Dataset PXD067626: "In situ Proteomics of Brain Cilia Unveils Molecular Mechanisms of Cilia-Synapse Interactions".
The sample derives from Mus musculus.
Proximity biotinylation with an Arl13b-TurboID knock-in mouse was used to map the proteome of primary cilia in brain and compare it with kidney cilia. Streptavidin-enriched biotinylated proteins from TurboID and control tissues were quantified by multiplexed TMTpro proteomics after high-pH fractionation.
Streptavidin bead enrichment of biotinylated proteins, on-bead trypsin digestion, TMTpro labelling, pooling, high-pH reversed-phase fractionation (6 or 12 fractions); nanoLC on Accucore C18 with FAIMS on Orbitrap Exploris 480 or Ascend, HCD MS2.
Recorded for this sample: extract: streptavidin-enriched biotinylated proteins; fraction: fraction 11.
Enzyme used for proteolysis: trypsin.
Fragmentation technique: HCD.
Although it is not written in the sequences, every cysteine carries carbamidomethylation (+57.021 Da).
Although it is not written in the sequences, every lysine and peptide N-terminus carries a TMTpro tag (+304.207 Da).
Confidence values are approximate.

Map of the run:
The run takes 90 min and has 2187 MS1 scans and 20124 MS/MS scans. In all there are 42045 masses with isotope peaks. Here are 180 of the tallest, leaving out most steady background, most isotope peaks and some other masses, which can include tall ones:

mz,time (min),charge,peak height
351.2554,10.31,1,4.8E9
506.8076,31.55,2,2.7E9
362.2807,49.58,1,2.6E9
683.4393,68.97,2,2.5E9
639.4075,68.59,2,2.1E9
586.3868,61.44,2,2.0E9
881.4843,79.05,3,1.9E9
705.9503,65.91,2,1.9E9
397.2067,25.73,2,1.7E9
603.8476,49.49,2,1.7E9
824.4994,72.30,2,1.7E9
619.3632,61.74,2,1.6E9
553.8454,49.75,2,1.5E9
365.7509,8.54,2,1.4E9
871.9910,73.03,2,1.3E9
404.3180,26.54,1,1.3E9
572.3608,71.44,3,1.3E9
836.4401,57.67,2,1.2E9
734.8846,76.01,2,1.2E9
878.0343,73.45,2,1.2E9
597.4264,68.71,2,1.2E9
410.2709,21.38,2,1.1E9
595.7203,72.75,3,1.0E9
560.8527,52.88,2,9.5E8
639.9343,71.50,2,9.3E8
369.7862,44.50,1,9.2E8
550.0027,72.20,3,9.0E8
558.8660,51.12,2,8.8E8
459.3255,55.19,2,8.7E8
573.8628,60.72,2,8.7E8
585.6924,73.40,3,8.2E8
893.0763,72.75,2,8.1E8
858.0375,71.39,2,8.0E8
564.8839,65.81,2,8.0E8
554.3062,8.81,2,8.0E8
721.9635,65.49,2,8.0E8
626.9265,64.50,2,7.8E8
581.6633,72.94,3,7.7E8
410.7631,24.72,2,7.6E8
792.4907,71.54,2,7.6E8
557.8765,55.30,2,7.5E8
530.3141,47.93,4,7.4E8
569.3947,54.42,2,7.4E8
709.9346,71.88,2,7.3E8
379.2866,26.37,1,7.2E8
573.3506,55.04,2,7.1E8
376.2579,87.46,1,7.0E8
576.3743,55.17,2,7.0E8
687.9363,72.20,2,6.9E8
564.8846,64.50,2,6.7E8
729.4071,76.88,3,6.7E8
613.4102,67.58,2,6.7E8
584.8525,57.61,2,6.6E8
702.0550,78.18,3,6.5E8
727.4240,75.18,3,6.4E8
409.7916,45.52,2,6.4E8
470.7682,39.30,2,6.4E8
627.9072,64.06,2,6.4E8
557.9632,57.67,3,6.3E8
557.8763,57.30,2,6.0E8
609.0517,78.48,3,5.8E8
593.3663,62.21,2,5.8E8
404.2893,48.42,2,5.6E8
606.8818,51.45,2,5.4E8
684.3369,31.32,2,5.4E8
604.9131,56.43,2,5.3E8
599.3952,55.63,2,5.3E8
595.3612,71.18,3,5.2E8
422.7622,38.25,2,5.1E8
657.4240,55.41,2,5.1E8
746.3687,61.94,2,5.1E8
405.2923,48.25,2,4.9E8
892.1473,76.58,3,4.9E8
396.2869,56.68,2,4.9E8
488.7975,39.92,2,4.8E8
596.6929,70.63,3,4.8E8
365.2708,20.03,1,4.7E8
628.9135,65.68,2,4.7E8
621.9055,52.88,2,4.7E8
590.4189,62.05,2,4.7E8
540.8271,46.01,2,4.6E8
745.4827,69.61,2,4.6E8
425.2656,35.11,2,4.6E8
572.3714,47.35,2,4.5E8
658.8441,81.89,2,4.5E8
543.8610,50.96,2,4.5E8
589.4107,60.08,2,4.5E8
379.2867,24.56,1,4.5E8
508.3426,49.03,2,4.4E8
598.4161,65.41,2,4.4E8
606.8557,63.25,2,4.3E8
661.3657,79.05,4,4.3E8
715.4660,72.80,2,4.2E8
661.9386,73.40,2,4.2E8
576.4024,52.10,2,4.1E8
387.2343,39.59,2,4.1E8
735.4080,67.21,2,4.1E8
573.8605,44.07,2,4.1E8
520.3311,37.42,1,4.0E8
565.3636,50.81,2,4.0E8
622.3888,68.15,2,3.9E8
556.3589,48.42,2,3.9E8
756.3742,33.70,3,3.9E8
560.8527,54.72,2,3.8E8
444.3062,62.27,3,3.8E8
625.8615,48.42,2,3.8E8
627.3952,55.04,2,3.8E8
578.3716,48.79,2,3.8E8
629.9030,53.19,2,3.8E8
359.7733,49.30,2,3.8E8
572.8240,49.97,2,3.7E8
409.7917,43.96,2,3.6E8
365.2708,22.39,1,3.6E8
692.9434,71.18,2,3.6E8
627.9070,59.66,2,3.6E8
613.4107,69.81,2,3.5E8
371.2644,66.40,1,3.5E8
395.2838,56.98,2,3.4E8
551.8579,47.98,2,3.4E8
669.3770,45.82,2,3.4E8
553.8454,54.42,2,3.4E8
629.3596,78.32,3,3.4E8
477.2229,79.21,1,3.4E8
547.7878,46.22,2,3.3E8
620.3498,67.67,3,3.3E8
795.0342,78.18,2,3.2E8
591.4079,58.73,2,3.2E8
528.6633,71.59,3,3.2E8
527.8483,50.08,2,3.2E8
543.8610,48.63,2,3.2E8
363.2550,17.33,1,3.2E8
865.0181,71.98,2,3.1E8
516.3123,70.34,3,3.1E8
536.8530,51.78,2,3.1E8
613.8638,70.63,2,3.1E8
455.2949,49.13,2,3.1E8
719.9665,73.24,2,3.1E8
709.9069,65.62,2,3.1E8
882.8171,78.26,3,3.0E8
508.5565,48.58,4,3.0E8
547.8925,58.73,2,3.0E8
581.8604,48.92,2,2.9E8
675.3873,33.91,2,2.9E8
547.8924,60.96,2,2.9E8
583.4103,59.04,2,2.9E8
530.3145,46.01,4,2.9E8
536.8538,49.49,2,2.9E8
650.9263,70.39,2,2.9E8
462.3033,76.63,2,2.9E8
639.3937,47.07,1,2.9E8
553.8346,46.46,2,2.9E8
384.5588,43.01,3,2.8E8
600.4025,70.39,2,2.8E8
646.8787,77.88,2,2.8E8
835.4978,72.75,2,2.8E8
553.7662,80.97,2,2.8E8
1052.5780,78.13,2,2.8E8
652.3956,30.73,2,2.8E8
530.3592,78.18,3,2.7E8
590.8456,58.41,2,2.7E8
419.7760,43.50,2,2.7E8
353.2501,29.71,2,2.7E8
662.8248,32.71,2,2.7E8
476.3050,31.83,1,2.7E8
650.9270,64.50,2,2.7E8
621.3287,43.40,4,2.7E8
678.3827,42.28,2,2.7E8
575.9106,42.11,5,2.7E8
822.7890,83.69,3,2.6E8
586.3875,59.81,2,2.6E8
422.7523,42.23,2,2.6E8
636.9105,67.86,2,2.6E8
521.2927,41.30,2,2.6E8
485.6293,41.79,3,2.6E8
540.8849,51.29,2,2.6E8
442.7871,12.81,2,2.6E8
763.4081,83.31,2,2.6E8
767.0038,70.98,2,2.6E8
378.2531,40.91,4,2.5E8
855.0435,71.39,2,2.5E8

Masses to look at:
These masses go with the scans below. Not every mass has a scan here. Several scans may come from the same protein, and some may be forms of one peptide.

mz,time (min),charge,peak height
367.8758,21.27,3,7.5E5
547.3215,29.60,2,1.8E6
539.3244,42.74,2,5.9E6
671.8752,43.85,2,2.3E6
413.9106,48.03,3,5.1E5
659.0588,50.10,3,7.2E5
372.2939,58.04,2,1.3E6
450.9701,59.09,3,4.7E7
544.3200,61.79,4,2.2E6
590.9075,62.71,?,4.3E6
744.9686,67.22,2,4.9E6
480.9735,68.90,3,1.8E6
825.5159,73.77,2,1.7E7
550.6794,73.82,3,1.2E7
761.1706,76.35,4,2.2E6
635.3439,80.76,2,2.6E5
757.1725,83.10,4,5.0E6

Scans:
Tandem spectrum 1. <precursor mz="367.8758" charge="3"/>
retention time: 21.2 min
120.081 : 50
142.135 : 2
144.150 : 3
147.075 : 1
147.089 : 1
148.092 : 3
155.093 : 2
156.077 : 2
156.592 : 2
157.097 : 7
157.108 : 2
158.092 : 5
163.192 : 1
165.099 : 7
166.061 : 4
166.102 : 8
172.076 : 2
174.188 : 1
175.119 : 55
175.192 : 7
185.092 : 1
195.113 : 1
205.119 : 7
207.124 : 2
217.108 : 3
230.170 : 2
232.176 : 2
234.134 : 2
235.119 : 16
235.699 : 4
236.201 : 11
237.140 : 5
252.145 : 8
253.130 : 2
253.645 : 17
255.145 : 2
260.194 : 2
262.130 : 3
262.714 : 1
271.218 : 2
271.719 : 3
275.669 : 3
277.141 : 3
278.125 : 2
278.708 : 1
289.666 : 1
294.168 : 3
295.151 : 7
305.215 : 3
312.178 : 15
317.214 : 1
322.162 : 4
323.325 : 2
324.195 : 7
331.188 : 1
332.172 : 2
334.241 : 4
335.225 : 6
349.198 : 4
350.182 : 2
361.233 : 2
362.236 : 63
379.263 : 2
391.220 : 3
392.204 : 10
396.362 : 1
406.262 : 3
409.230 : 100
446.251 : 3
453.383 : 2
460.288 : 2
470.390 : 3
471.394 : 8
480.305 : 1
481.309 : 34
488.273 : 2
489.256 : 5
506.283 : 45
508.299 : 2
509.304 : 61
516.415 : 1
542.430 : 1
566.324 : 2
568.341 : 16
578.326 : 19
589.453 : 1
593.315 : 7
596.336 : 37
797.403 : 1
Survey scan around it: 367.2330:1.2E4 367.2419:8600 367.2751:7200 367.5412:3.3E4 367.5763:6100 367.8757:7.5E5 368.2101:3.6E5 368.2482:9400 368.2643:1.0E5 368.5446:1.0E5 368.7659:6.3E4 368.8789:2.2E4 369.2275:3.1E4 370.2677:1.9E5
Candidate peptides: {"GFSPPHR": "near certain"}
Explained peaks: imm F 120.081 | y2²⁺ 156.592 | int SP-CO 157.097 | y1-H2O 157.108 | y1-NH3 158.092 | y1 175.119 | int SP 185.092 | int PP 195.113 | y3²⁺ 205.119 | int PH-CO 207.124 | int PH 235.119 | y4²⁺ 253.645 | y2-H2O 294.168 | y2-NH3 295.151 | cleaved tag 305.215 | y2 312.178 | int PPH 332.172 | a1 334.241 | b1 362.236 | y3-H2O 391.220 | y3-NH3 392.204 | y3 409.230 | a2 481.309 | y4-H2O 488.273 | y4-NH3 489.256 | y4 506.283 | b2 509.304 | a3 568.341 | b3-H2O 578.326 | y5 593.315 | b3 596.336

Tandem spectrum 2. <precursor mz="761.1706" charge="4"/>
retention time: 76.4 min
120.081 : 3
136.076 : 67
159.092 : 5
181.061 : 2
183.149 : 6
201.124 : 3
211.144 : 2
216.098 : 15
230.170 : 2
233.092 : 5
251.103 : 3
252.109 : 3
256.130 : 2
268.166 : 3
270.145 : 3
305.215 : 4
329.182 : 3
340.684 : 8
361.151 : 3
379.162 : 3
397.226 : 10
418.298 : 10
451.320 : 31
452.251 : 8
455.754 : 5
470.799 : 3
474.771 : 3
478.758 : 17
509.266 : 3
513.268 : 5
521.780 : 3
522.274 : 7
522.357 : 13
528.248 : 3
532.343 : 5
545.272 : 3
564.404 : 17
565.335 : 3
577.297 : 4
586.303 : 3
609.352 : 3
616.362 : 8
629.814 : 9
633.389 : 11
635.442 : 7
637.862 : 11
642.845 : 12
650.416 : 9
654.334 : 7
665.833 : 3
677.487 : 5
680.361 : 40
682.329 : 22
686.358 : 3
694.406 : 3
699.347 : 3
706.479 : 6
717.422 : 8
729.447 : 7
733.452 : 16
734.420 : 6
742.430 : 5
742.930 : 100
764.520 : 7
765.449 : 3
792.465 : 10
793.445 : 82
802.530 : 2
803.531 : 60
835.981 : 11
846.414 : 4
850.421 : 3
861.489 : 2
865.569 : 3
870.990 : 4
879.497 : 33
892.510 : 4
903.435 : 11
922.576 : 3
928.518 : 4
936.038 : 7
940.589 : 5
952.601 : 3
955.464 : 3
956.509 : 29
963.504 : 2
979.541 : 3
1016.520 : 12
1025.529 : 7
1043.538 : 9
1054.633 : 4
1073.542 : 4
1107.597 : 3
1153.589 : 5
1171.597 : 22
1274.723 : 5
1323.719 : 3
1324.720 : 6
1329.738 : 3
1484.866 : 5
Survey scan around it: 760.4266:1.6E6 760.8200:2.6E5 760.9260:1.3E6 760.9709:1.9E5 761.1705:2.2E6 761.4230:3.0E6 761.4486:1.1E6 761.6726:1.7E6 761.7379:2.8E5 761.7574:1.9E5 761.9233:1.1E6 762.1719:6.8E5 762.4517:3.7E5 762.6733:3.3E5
Candidate peptides: {"M(ox)LDLYSQISSVPIGYNHPALAK": "near certain"}
Explained peaks: imm Y 136.076 | int PI-CO 183.149 | int IS 201.124 | int PI 211.144 | int SQ 216.098 | int YS-H2O 233.092 | int YS 251.103 | int NH 252.109 | int PIG 268.166 | cleaved tag 305.215 | int SQI 329.182 | int YSQ-H2O 361.151 | int YSQ 379.162 | y1 451.320 | b1 452.251 | y6²⁺ 470.799 | y2 522.357 | int PIGYN 545.272 | b2 565.335 | y8²⁺ 609.352 | b3-CH4SO 616.362 | y3 635.442 | y9²⁺ 637.862 | b3 680.361 | int PIGYNH 682.329 | y10²⁺ 694.406 | y4 706.479 | b4-CH4SO 729.447 | y11-NH3²⁺ 734.420 | y11²⁺ 742.930 | a4 765.449 | y12²⁺ 792.465 | b4 793.445 | y5 803.531 | y13²⁺ 835.981 | y14-NH3²⁺ 870.990 | y14²⁺ 879.497 | b5-CH4SO 892.510 | a5 928.518 | y15²⁺ 936.038 | y6 940.589 | b5 956.509 | b6-CH4SO 979.541 | b6-H2O 1025.529 | b6 1043.538 | y7 1054.633 | b7-CH4SO 1107.597 | b7-H2O 1153.589 | b7 1171.597 | y9 1274.723 | y11 1484.866

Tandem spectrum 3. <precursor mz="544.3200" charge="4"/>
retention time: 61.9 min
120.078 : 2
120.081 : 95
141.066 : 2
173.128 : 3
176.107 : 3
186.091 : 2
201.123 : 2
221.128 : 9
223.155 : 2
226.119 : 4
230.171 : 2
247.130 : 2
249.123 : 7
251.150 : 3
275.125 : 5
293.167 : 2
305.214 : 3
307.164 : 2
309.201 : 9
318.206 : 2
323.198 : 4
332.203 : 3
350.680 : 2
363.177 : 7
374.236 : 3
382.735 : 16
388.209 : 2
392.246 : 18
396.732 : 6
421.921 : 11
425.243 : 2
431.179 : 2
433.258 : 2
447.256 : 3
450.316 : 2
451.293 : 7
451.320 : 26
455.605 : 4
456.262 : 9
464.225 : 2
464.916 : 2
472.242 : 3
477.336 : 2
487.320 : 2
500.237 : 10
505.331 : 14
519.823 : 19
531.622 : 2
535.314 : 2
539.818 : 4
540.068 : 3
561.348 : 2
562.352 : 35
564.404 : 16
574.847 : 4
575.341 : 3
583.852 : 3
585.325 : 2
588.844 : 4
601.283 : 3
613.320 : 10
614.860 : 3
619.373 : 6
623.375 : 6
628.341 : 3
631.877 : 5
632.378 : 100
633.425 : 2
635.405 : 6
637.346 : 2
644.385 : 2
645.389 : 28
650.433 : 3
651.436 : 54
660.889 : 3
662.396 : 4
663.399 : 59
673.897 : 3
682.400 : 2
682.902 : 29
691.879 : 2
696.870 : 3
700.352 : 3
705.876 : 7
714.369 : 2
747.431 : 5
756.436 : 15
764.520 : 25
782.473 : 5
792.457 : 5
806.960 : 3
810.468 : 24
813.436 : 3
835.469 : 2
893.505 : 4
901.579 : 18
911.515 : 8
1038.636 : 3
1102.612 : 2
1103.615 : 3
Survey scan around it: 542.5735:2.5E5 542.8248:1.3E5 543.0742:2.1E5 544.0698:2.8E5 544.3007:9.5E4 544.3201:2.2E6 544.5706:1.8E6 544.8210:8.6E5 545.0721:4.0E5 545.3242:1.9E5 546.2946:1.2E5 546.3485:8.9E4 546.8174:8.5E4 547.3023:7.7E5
Candidate peptides: {"SLGTFTPQHHISLK": "near certain"}
Explained peaks: imm F 120.081 | int IS-CO 173.128 | int IS 201.123 | int TF-CO 221.128 | int HI-CO 223.155 | int PQ 226.119 | int HH-CO 247.130 | int TF 249.123 | int HI 251.150 | int HH 275.125 | cleaved tag 305.214 | int PQH 363.177 | int HHI 388.209 | b1 392.246 | y8³⁺ 421.921 | y5²⁺ 451.293 | y1 451.320 | y9³⁺ 455.605 | int TPQH 464.225 | a2 477.336 | b2-H2O 487.320 | int PQHH 500.237 | b2 505.331 | y6²⁺ 519.823 | precursor-H2O⁴⁺ 539.818 | precursor-NH3⁴⁺ 540.068 | b3 562.352 | y2 564.404 | y7-H2O²⁺ 574.847 | y7-NH3²⁺ 575.341 | y7²⁺ 583.852 | int PQHHI 613.320 | y8-H2O²⁺ 623.375 | b9-H2O²⁺ 628.341 | y8²⁺ 632.378 | y3-H2O 633.425 | a4 635.405 | b9²⁺ 637.346 | b4-H2O 645.389 | y3 651.436 | b4 663.399 | y9-H2O²⁺ 673.897 | y9²⁺ 682.902 | b10-H2O²⁺ 696.870 | int PQHHIS 700.352 | b10²⁺ 705.876 | y10-H2O²⁺ 747.431 | y10²⁺ 756.436 | y4 764.520 | a5 782.473 | b5-H2O 792.457 | y11²⁺ 806.960 | b5 810.468 | y12²⁺ 835.469 | b6-H2O 893.505 | y5 901.579 | b6 911.515 | y6 1038.636

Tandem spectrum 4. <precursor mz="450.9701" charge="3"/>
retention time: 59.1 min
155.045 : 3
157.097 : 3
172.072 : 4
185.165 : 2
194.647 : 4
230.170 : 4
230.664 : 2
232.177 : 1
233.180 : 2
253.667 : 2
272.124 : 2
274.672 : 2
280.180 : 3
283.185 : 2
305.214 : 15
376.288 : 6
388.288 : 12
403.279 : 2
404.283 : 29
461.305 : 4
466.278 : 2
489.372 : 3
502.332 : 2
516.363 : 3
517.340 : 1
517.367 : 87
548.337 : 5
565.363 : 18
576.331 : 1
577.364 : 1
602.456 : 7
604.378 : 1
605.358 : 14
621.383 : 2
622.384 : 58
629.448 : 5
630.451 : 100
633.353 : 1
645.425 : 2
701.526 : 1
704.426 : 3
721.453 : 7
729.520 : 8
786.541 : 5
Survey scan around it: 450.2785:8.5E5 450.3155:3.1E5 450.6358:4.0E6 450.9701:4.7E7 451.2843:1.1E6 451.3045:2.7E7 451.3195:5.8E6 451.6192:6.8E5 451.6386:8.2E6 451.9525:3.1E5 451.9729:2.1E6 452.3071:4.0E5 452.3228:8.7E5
Candidate peptides: {"VILVGNK": "toss-up", "VLLVGNK": "toss-up"}
Mass alone cannot separate the I and L versions.
Explained peaks for the first candidate: int VG 157.097 | int GN 172.072 | y2-NH3²⁺ 274.672 | y2²⁺ 283.185 | cleaved tag 305.214 | a1 376.288 | b1 404.283 | a2 489.372 | b2 517.367 | y2-NH3 548.337 | y2 565.363 | a3 602.456 | y3-H2O 604.378 | y3-NH3 605.358 | y3 622.384 | b3 630.451 | a4 701.526 | y4-NH3 704.426 | y4 721.453 | b4 729.520 | b5 786.541

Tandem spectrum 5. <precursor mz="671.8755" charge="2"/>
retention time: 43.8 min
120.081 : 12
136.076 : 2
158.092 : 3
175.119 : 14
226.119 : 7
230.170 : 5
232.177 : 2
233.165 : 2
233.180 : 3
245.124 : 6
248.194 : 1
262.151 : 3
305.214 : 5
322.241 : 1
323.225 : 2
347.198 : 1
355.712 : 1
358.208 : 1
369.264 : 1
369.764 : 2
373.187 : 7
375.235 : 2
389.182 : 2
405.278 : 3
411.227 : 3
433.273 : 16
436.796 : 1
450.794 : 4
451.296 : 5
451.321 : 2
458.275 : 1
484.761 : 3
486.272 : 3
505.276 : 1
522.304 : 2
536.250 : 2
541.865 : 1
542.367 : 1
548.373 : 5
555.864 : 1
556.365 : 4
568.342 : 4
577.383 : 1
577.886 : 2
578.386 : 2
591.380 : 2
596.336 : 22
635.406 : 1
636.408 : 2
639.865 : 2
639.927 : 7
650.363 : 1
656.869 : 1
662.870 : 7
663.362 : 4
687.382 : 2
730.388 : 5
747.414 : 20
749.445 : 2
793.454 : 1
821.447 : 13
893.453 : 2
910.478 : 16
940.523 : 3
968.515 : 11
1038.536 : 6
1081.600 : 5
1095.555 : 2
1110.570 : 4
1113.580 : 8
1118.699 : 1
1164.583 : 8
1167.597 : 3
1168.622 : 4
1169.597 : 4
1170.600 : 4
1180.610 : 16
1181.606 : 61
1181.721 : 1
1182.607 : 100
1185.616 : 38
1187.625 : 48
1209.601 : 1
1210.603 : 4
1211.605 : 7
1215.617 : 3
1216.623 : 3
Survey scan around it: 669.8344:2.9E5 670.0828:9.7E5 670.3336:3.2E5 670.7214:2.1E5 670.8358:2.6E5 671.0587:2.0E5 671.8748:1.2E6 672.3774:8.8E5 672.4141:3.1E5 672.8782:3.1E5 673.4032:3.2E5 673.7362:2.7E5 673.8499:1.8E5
Candidate peptides: {"QYPQFISR": "near certain"}
Explained peaks: imm F 120.081 | imm Y 136.076 | y1-NH3 158.092 | y1 175.119 | y2-NH3 245.124 | y2 262.151 | cleaved tag 305.214 | y3-NH3 358.208 | int PQF 373.187 | y3 375.235 | int YPQ 389.182 | a1 405.278 | b1 433.273 | int PQFI 486.272 | y4-NH3 505.276 | y4 522.304 | int YPQF 536.250 | a2 568.342 | b2 596.336 | y5 650.363 | precursor-H2O²⁺ 662.870 | precursor-NH3²⁺ 663.362 | y6-NH3 730.388 | y6 747.414 | a4 793.454 | b4 821.447 | y7-NH3 893.453 | y7 910.478 | a5 940.523 | b5 968.515 | b6 1081.600 | b7 1168.622

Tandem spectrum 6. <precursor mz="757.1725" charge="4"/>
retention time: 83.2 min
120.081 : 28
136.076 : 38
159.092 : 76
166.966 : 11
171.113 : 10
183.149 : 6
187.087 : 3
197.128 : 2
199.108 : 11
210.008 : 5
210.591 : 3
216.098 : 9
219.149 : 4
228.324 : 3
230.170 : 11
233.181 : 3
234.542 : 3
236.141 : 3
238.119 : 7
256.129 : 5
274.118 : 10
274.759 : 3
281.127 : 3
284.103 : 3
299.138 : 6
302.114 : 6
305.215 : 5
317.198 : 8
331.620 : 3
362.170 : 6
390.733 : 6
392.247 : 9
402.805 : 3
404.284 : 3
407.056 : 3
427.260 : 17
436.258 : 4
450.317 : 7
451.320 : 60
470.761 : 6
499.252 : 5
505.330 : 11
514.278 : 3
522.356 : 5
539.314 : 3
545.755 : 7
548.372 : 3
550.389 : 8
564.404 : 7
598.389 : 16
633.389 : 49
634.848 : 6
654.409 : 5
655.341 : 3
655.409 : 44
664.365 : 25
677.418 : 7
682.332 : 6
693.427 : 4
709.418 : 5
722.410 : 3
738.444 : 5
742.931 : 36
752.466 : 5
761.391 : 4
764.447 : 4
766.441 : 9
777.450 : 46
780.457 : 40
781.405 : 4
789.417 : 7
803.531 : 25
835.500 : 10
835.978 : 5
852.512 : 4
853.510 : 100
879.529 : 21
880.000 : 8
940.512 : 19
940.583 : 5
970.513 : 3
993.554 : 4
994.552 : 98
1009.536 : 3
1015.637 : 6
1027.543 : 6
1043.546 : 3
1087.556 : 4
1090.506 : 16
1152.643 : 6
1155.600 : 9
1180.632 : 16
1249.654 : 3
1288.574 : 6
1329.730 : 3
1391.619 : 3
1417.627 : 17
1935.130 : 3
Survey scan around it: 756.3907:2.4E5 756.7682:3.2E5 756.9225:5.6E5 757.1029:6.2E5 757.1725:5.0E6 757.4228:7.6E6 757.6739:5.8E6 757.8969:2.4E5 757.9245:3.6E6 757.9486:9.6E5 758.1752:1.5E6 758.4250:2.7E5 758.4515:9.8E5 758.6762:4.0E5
Relative to scan 2, the neutral mass is about 15.99 Da lighter. Recurring here: that scan's y1, y2, y5, y6, y11²⁺ and y13²⁺. Moved by the same mass: scan 2's b1 to 436.258, b3 to 664.365, b4 to 777.450, b5 to 940.512, b6 to 1027.543.
Candidate peptides: {"MLDLYSQISSVPIGYNHPALAK": "near certain"}
Explained peaks: imm Y 136.076 | cleaved tag 305.215 | b1 436.258 | y1 451.320 | y2-NH3 505.330 | y2 522.356 | b3 664.365 | int PIGYNH 682.332 | y11²⁺ 742.931 | b4 777.450 | y5 803.531 | y13²⁺ 835.978 | b5 940.512 | y6 940.583 | b6-H2O 1009.536 | b6 1027.543 | b7 1155.600

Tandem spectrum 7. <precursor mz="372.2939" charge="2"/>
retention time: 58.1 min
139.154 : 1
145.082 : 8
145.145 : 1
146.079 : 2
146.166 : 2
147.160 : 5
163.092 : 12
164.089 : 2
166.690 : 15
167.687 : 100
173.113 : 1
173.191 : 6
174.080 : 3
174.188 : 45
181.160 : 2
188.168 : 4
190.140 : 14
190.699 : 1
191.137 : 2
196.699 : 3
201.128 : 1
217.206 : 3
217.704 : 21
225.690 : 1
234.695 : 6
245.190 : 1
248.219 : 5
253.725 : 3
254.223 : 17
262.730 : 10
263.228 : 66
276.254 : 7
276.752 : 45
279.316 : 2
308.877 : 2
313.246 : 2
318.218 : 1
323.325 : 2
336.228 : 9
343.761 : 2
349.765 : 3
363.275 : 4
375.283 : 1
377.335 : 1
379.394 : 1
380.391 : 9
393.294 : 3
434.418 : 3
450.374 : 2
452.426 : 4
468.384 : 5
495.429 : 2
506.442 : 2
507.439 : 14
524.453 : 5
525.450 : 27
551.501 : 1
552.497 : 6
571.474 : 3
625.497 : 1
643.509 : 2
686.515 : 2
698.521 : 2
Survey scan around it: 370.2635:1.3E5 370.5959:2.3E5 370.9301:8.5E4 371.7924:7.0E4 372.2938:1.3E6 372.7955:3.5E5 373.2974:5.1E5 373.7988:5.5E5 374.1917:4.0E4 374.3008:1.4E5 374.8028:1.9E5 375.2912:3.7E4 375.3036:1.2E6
Candidate peptides: no confident match

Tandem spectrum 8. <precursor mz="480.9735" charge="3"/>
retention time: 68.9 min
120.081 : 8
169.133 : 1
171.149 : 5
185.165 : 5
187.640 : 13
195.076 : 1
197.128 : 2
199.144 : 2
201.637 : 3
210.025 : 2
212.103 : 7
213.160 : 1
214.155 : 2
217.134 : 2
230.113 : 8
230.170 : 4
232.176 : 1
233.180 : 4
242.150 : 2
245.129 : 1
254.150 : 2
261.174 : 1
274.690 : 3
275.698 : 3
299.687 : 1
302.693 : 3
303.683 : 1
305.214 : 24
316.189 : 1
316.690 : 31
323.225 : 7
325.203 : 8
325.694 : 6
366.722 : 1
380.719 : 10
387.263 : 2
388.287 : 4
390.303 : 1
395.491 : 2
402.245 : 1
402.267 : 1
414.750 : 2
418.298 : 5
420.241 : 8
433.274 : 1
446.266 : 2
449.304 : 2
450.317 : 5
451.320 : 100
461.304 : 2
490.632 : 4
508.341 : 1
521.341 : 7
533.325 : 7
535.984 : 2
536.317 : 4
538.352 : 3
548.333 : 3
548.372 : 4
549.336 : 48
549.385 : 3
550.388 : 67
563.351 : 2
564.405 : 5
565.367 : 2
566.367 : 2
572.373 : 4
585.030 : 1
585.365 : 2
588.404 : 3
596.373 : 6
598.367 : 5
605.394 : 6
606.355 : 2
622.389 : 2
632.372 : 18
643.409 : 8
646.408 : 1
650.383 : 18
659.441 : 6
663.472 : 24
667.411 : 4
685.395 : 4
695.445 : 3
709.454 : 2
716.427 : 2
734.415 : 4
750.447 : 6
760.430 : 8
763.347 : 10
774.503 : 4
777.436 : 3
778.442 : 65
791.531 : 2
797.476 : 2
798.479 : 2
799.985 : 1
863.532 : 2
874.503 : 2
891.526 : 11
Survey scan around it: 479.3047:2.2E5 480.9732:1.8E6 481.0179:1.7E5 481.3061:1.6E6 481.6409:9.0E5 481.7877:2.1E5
Candidate peptides: {"PFTQLVK": "near certain"}
Explained peaks: imm F 120.081 | int LV-CO 185.165 | int TQ-H2O 212.103 | int LV 213.160 | int QL-CO 214.155 | int TQ 230.113 | int QL 242.150 | y2²⁺ 275.698 | cleaved tag 305.214 | b1 402.267 | y1 451.320 | a2 521.341 | b2 549.336 | y2 550.388 | a3 622.389 | b3-H2O 632.372 | b3 650.383 | y3 663.472 | a4 750.447 | b4-H2O 760.430 | y4-NH3 774.503 | b4 778.442 | y4 791.531 | a5 863.532 | b5-NH3 874.503 | b5 891.526

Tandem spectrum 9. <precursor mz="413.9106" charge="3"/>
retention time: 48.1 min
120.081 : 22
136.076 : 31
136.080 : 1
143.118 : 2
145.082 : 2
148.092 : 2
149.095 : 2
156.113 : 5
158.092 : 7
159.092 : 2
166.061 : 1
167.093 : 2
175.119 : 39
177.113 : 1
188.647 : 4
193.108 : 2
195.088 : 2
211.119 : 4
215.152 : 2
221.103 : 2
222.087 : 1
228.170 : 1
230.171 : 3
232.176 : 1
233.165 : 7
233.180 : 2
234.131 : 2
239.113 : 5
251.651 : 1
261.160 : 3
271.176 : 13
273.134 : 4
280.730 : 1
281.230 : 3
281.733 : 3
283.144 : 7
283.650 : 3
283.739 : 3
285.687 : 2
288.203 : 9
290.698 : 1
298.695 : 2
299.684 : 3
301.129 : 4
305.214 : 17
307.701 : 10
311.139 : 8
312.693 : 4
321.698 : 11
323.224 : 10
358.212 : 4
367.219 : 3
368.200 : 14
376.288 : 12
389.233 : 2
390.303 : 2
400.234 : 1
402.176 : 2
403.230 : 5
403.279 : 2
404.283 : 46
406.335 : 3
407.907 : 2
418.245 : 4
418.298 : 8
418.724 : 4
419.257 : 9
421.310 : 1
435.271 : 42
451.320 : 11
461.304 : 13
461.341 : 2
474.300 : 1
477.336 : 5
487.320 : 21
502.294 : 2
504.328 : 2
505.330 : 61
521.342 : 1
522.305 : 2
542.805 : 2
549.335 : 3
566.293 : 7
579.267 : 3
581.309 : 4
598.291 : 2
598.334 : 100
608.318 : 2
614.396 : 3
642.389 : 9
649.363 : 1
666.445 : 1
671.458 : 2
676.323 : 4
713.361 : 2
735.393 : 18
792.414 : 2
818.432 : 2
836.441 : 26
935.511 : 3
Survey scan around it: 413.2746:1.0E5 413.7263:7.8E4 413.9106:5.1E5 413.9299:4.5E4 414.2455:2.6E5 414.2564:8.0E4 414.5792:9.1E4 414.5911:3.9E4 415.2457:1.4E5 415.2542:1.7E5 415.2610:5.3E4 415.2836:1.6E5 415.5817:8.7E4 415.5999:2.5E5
Candidate peptides: {"VTHYFLR": "near certain"}
Explained peaks: imm F 120.081 | imm Y 136.076 | y1-NH3 158.092 | y1 175.119 | int TH-CO 211.119 | int TH-H2O 221.103 | int FL-CO 233.165 | int TH 239.113 | int FL 261.160 | y2-NH3 271.176 | int HY-CO 273.134 | int YF-CO 283.144 | y2 288.203 | int HY 301.129 | cleaved tag 305.214 | int YF 311.139 | b3-H2O²⁺ 312.693 | b3²⁺ 321.698 | y5²⁺ 368.200 | a1 376.288 | int THY 402.176 | b4²⁺ 403.230 | b1 404.283 | precursor-H2O³⁺ 407.907 | y3-NH3 418.245 | y6²⁺ 418.724 | y3 435.271 | a2 477.336 | b2-H2O 487.320 | b2 505.330 | y4-NH3 581.309 | y4 598.334 | a3 614.396 | b3 642.389 | y5 735.393 | y6-H2O 818.432 | y6 836.441

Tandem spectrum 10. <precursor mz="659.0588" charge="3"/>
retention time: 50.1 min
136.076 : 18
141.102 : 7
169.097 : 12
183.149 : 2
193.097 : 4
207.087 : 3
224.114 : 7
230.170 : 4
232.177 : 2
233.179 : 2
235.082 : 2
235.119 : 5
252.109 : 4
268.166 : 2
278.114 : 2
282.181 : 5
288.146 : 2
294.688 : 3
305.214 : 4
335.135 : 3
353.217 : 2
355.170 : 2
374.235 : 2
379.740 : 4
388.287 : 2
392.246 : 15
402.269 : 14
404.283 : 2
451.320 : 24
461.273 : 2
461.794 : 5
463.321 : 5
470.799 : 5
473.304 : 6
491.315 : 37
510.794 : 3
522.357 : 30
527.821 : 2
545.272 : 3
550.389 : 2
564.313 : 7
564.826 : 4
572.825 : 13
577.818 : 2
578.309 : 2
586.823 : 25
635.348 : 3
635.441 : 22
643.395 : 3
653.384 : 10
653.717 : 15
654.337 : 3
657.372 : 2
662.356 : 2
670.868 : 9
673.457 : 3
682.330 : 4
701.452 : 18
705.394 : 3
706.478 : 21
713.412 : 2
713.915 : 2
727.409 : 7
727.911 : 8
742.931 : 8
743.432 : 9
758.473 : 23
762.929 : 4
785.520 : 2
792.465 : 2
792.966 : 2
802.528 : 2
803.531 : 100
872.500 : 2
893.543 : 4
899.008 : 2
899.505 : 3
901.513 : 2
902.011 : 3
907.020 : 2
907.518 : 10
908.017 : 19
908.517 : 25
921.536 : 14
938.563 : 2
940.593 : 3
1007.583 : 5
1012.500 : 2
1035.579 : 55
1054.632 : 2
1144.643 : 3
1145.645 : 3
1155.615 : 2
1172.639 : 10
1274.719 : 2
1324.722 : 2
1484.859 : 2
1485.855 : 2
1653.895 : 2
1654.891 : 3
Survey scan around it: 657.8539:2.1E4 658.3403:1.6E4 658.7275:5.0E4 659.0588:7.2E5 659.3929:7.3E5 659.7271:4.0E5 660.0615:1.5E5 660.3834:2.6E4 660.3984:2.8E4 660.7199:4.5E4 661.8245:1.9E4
Compared with scan 6, the neutral mass is about 1050.51 Da lighter. The peaks in common include that scan's y1, y2, y5, y6 and y11²⁺.
Candidate peptides: {"SVPIGYNHPALAK": "near certain"}
Explained peaks: imm Y 136.076 | int PA-CO 141.102 | int PA 169.097 | int NH-CO 224.114 | int HP 235.119 | int NH 252.109 | int PIG 268.166 | int YN 278.114 | int PAL 282.181 | cleaved tag 305.214 | int GYN 335.135 | int PALA 353.217 | b1 392.246 | y5²⁺ 402.269 | y1 451.320 | a2 463.321 | y6²⁺ 470.799 | b2-H2O 473.304 | b2 491.315 | y2 522.357 | y7²⁺ 527.821 | int PIGYN 545.272 | b8-H2O²⁺ 577.818 | b8-NH3²⁺ 578.309 | b8²⁺ 586.823 | b9²⁺ 635.348 | y3 635.441 | precursor-NH3³⁺ 653.384 | precursor-NH3³⁺ 13C 653.717 | b10-NH3²⁺ 662.356 | b10²⁺ 670.868 | a4 673.457 | int PIGYNH 682.330 | b4 701.452 | y4 706.478 | b11²⁺ 727.409 | b11²⁺ 13C 727.911 | y11²⁺ 742.931 | y11²⁺ 13C 743.432 | b5 758.473 | b12²⁺ 762.929 | y12²⁺ 792.465 | y12²⁺ 13C 792.966 | y5 803.531 | a6 893.543 | b6 921.536 | y6 940.593 | a7 1007.583 | b7 1035.579 | y7 1054.632 | a8 1144.643 | a8 13C 1145.645 | b8-NH3 1155.615 | b8 1172.639 | y9 1274.719 | y11 1484.859 | y11 13C 1485.855

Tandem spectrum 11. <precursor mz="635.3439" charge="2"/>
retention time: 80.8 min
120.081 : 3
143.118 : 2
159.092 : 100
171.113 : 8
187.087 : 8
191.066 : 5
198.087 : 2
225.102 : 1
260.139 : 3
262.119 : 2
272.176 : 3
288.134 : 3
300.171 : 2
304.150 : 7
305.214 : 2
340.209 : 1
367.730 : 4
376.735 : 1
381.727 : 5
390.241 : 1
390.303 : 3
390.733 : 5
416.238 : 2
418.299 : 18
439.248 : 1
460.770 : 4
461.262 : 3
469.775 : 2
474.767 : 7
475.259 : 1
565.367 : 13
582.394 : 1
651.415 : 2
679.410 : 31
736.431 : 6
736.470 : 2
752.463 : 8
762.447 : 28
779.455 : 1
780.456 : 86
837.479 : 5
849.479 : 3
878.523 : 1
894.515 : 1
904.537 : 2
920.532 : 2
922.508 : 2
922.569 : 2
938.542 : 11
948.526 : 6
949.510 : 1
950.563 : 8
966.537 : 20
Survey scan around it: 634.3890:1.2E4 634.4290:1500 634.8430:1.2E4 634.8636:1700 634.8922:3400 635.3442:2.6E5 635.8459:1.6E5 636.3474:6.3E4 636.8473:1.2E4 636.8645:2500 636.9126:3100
Candidate peptides: {"IFNTWLGD": "near certain"}
Explained peaks: imm F 120.081 | int LG-CO 143.118 | imm W 159.092 | int LG 171.113 | y2 191.066 | int TW-CO 260.139 | int FN 262.119 | int WL-CO 272.176 | int TW 288.134 | int WL 300.171 | y3 304.150 | cleaved tag 305.214 | a1 390.303 | b1 418.299 | b2 565.367 | a3 651.415 | b3 679.410 | a4 752.463 | b4-H2O 762.447 | b4 780.456 | a5 938.542 | b5-H2O 948.526 | b5-NH3 949.510 | b5 966.537

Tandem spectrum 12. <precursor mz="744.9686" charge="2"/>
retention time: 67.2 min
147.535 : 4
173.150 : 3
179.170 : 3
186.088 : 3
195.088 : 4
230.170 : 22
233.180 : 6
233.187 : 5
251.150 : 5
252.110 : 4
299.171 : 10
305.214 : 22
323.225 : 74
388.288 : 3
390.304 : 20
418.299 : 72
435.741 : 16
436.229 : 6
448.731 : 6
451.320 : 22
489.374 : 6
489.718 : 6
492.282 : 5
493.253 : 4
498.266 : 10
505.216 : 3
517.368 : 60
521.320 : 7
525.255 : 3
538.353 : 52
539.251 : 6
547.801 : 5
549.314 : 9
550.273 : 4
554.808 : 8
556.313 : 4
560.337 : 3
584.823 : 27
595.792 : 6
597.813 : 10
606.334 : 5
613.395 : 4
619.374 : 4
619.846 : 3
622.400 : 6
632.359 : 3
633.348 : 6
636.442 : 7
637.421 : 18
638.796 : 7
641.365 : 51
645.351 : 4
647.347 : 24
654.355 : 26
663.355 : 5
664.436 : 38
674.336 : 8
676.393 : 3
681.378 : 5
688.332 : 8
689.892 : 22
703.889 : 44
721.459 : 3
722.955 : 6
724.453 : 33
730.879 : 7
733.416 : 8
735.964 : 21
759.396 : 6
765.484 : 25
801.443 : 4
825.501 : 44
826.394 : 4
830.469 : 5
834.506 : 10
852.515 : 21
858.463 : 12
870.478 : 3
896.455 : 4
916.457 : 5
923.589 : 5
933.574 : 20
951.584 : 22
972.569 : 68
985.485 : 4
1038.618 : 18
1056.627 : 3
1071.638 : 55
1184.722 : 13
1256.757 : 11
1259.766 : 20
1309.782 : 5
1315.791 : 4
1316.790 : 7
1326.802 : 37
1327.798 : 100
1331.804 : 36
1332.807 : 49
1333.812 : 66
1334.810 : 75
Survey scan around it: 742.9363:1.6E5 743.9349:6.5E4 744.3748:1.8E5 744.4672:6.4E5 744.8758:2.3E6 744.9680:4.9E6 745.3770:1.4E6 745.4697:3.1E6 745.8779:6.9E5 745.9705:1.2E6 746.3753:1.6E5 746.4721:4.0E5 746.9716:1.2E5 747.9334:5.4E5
Candidate peptides: {"LVFTSVSK": "near certain"}
Explained peaks: cleaved tag 305.214 | a1 390.304 | b1 418.299 | y1 451.320 | a2 489.374 | b2 517.368 | y2 538.353 | a3 636.442 | y3 637.421 | b3 664.436 | y4 724.453 | precursor-H2O²⁺ 735.964 | b4 765.484 | y5 825.501 | b5-H2O 834.506 | b5 852.515 | a6 923.589 | b6-H2O 933.574 | b6 951.584 | y6 972.569 | b7 1038.618 | y7 1071.638

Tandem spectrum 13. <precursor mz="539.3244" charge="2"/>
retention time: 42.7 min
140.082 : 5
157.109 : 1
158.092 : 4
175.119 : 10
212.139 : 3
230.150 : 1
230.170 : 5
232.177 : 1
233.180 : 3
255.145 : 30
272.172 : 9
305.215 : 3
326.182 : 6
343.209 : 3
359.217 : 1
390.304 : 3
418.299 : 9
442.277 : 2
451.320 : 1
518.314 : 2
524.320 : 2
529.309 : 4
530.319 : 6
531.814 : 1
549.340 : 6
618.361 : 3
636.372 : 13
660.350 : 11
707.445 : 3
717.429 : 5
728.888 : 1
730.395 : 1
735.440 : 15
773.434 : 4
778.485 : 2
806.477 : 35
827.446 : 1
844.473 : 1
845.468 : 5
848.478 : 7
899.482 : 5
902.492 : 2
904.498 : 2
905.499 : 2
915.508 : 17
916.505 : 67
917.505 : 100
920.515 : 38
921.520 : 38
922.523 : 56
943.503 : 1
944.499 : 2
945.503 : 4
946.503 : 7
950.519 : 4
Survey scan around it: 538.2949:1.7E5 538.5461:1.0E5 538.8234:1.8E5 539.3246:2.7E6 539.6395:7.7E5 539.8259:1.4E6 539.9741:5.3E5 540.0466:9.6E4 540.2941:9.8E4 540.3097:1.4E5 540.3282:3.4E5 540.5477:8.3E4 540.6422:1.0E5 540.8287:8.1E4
Candidate peptides: {"LMSVAPR": "near certain"}
Explained peaks: y1-H2O 157.109 | y1-NH3 158.092 | y1 175.119 | y2-NH3 255.145 | y2 272.172 | cleaved tag 305.215 | y3-NH3 326.182 | y3 343.209 | a1 390.304 | b1 418.299 | y4 442.277 | y5 529.309 | precursor-H2O²⁺ 530.319 | b2 549.340 | b3-H2O 618.361 | b3 636.372 | y6 660.350 | a4 707.445 | b4-H2O 717.429 | b4 735.440 | a5 778.485 | b5 806.477

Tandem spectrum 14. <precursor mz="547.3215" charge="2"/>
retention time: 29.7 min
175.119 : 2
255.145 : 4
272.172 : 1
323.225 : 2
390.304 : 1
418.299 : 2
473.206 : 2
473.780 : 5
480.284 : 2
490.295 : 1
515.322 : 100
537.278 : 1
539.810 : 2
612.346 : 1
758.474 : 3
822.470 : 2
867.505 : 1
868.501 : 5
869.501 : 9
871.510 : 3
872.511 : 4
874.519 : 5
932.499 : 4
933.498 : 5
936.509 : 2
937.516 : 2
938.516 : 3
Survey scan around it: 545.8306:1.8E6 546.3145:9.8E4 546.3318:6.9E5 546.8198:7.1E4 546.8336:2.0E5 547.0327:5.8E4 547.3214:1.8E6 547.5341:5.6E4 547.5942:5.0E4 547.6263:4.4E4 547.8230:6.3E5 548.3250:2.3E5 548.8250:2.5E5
Against scan 13, this peptide measures about 15.99 Da heavier. Shared peaks include scan 13's b1, y1 and y2. Moved by the same mass: scan 13's b5 to 822.470.
Candidate peptides: {"LM(ox)SVAPR": "toss-up"}
Explained peaks: y1 175.119 | y2-NH3 255.145 | y2 272.172 | a1 390.304 | b1 418.299 | precursor-CH4SO²⁺ 515.322 | y6-CH4SO 612.346 | b5-CH4SO 758.474 | b5 822.470

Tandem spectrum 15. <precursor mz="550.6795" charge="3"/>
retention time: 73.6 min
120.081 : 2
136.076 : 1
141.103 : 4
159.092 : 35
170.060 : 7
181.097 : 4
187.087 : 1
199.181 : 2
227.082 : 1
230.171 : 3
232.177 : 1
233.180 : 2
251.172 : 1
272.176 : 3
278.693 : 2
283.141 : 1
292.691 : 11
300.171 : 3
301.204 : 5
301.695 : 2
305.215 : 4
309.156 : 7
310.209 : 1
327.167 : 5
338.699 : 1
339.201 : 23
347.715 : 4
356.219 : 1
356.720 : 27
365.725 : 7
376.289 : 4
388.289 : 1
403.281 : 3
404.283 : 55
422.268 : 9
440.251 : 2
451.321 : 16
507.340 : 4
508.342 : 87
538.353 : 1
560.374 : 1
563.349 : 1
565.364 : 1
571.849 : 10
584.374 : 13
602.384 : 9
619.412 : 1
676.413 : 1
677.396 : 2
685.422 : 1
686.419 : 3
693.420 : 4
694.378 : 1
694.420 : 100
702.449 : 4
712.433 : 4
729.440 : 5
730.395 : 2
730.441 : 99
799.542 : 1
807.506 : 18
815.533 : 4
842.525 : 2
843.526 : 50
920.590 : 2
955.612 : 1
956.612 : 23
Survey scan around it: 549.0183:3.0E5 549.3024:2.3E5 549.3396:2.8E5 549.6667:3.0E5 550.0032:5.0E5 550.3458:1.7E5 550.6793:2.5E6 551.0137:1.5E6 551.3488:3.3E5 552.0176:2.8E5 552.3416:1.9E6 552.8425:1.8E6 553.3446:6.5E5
Candidate peptides: {"VPTQIIWGK": "near certain"}
Explained peaks: imm W 159.092 | int IW-CO 272.176 | int IW 300.171 | cleaved tag 305.215 | int PTQ-H2O 309.156 | int PTQ 327.167 | y3-NH3²⁺ 339.201 | y3²⁺ 347.715 | a1 376.289 | b1 404.283 | int PTQI 440.251 | y1 451.321 | y2 508.342 | b3-H2O 584.374 | b3 602.384 | y3-H2O 676.413 | y3-NH3 677.396 | y3 694.420 | a4 702.449 | b4-H2O 712.433 | b4 730.441 | y4 807.506 | a5 815.533 | b5 843.526 | y5 920.590 | b6 956.612

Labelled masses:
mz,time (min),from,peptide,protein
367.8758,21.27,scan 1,GFSPPHR,Ppp3cb
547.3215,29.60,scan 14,LM(ox)SVAPR (uncertain),"Abat, if the peptide is right"
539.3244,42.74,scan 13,LMSVAPR,Abat
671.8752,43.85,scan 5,QYPQFISR,Abat
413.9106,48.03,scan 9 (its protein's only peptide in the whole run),VTHYFLR,Sirt3 (rests on one peptide)
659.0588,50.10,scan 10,SVPIGYNHPALAK,Abat
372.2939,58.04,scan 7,no label,-
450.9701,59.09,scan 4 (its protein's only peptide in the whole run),VILVGNK (I or L uncertain),Rab3a (or a close relative) (rests on one peptide)
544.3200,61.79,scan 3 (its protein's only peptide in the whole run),SLGTFTPQHHISLK,Kcnab1 (rests on one peptide)
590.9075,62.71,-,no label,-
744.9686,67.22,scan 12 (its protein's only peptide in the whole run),LVFTSVSK,Susd5 (rests on one peptide)
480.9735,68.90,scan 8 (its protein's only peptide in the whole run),PFTQLVK,Cdc42bpb (rests on one peptide)
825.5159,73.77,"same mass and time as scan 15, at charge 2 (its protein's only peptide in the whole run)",VPTQIIWGK,Abhd6 (rests on one peptide)
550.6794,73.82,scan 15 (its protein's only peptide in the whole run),VPTQIIWGK,Abhd6 (rests on one peptide)
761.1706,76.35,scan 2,M(ox)LDLYSQISSVPIGYNHPALAK,Abat
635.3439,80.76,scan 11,IFNTWLGD,Abat
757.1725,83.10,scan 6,MLDLYSQISSVPIGYNHPALAK,Abat

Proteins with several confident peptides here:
- Scans 2, 5, 6, 10, 11 and 13: 5 peptides of 4-aminobutyrate aminotransferase, mitochondrial (Abat, P61922). These scans cover residues 93-114, 147-153, 378-385 and 425-432 of its 500 residues. Scan 14 may belong here too.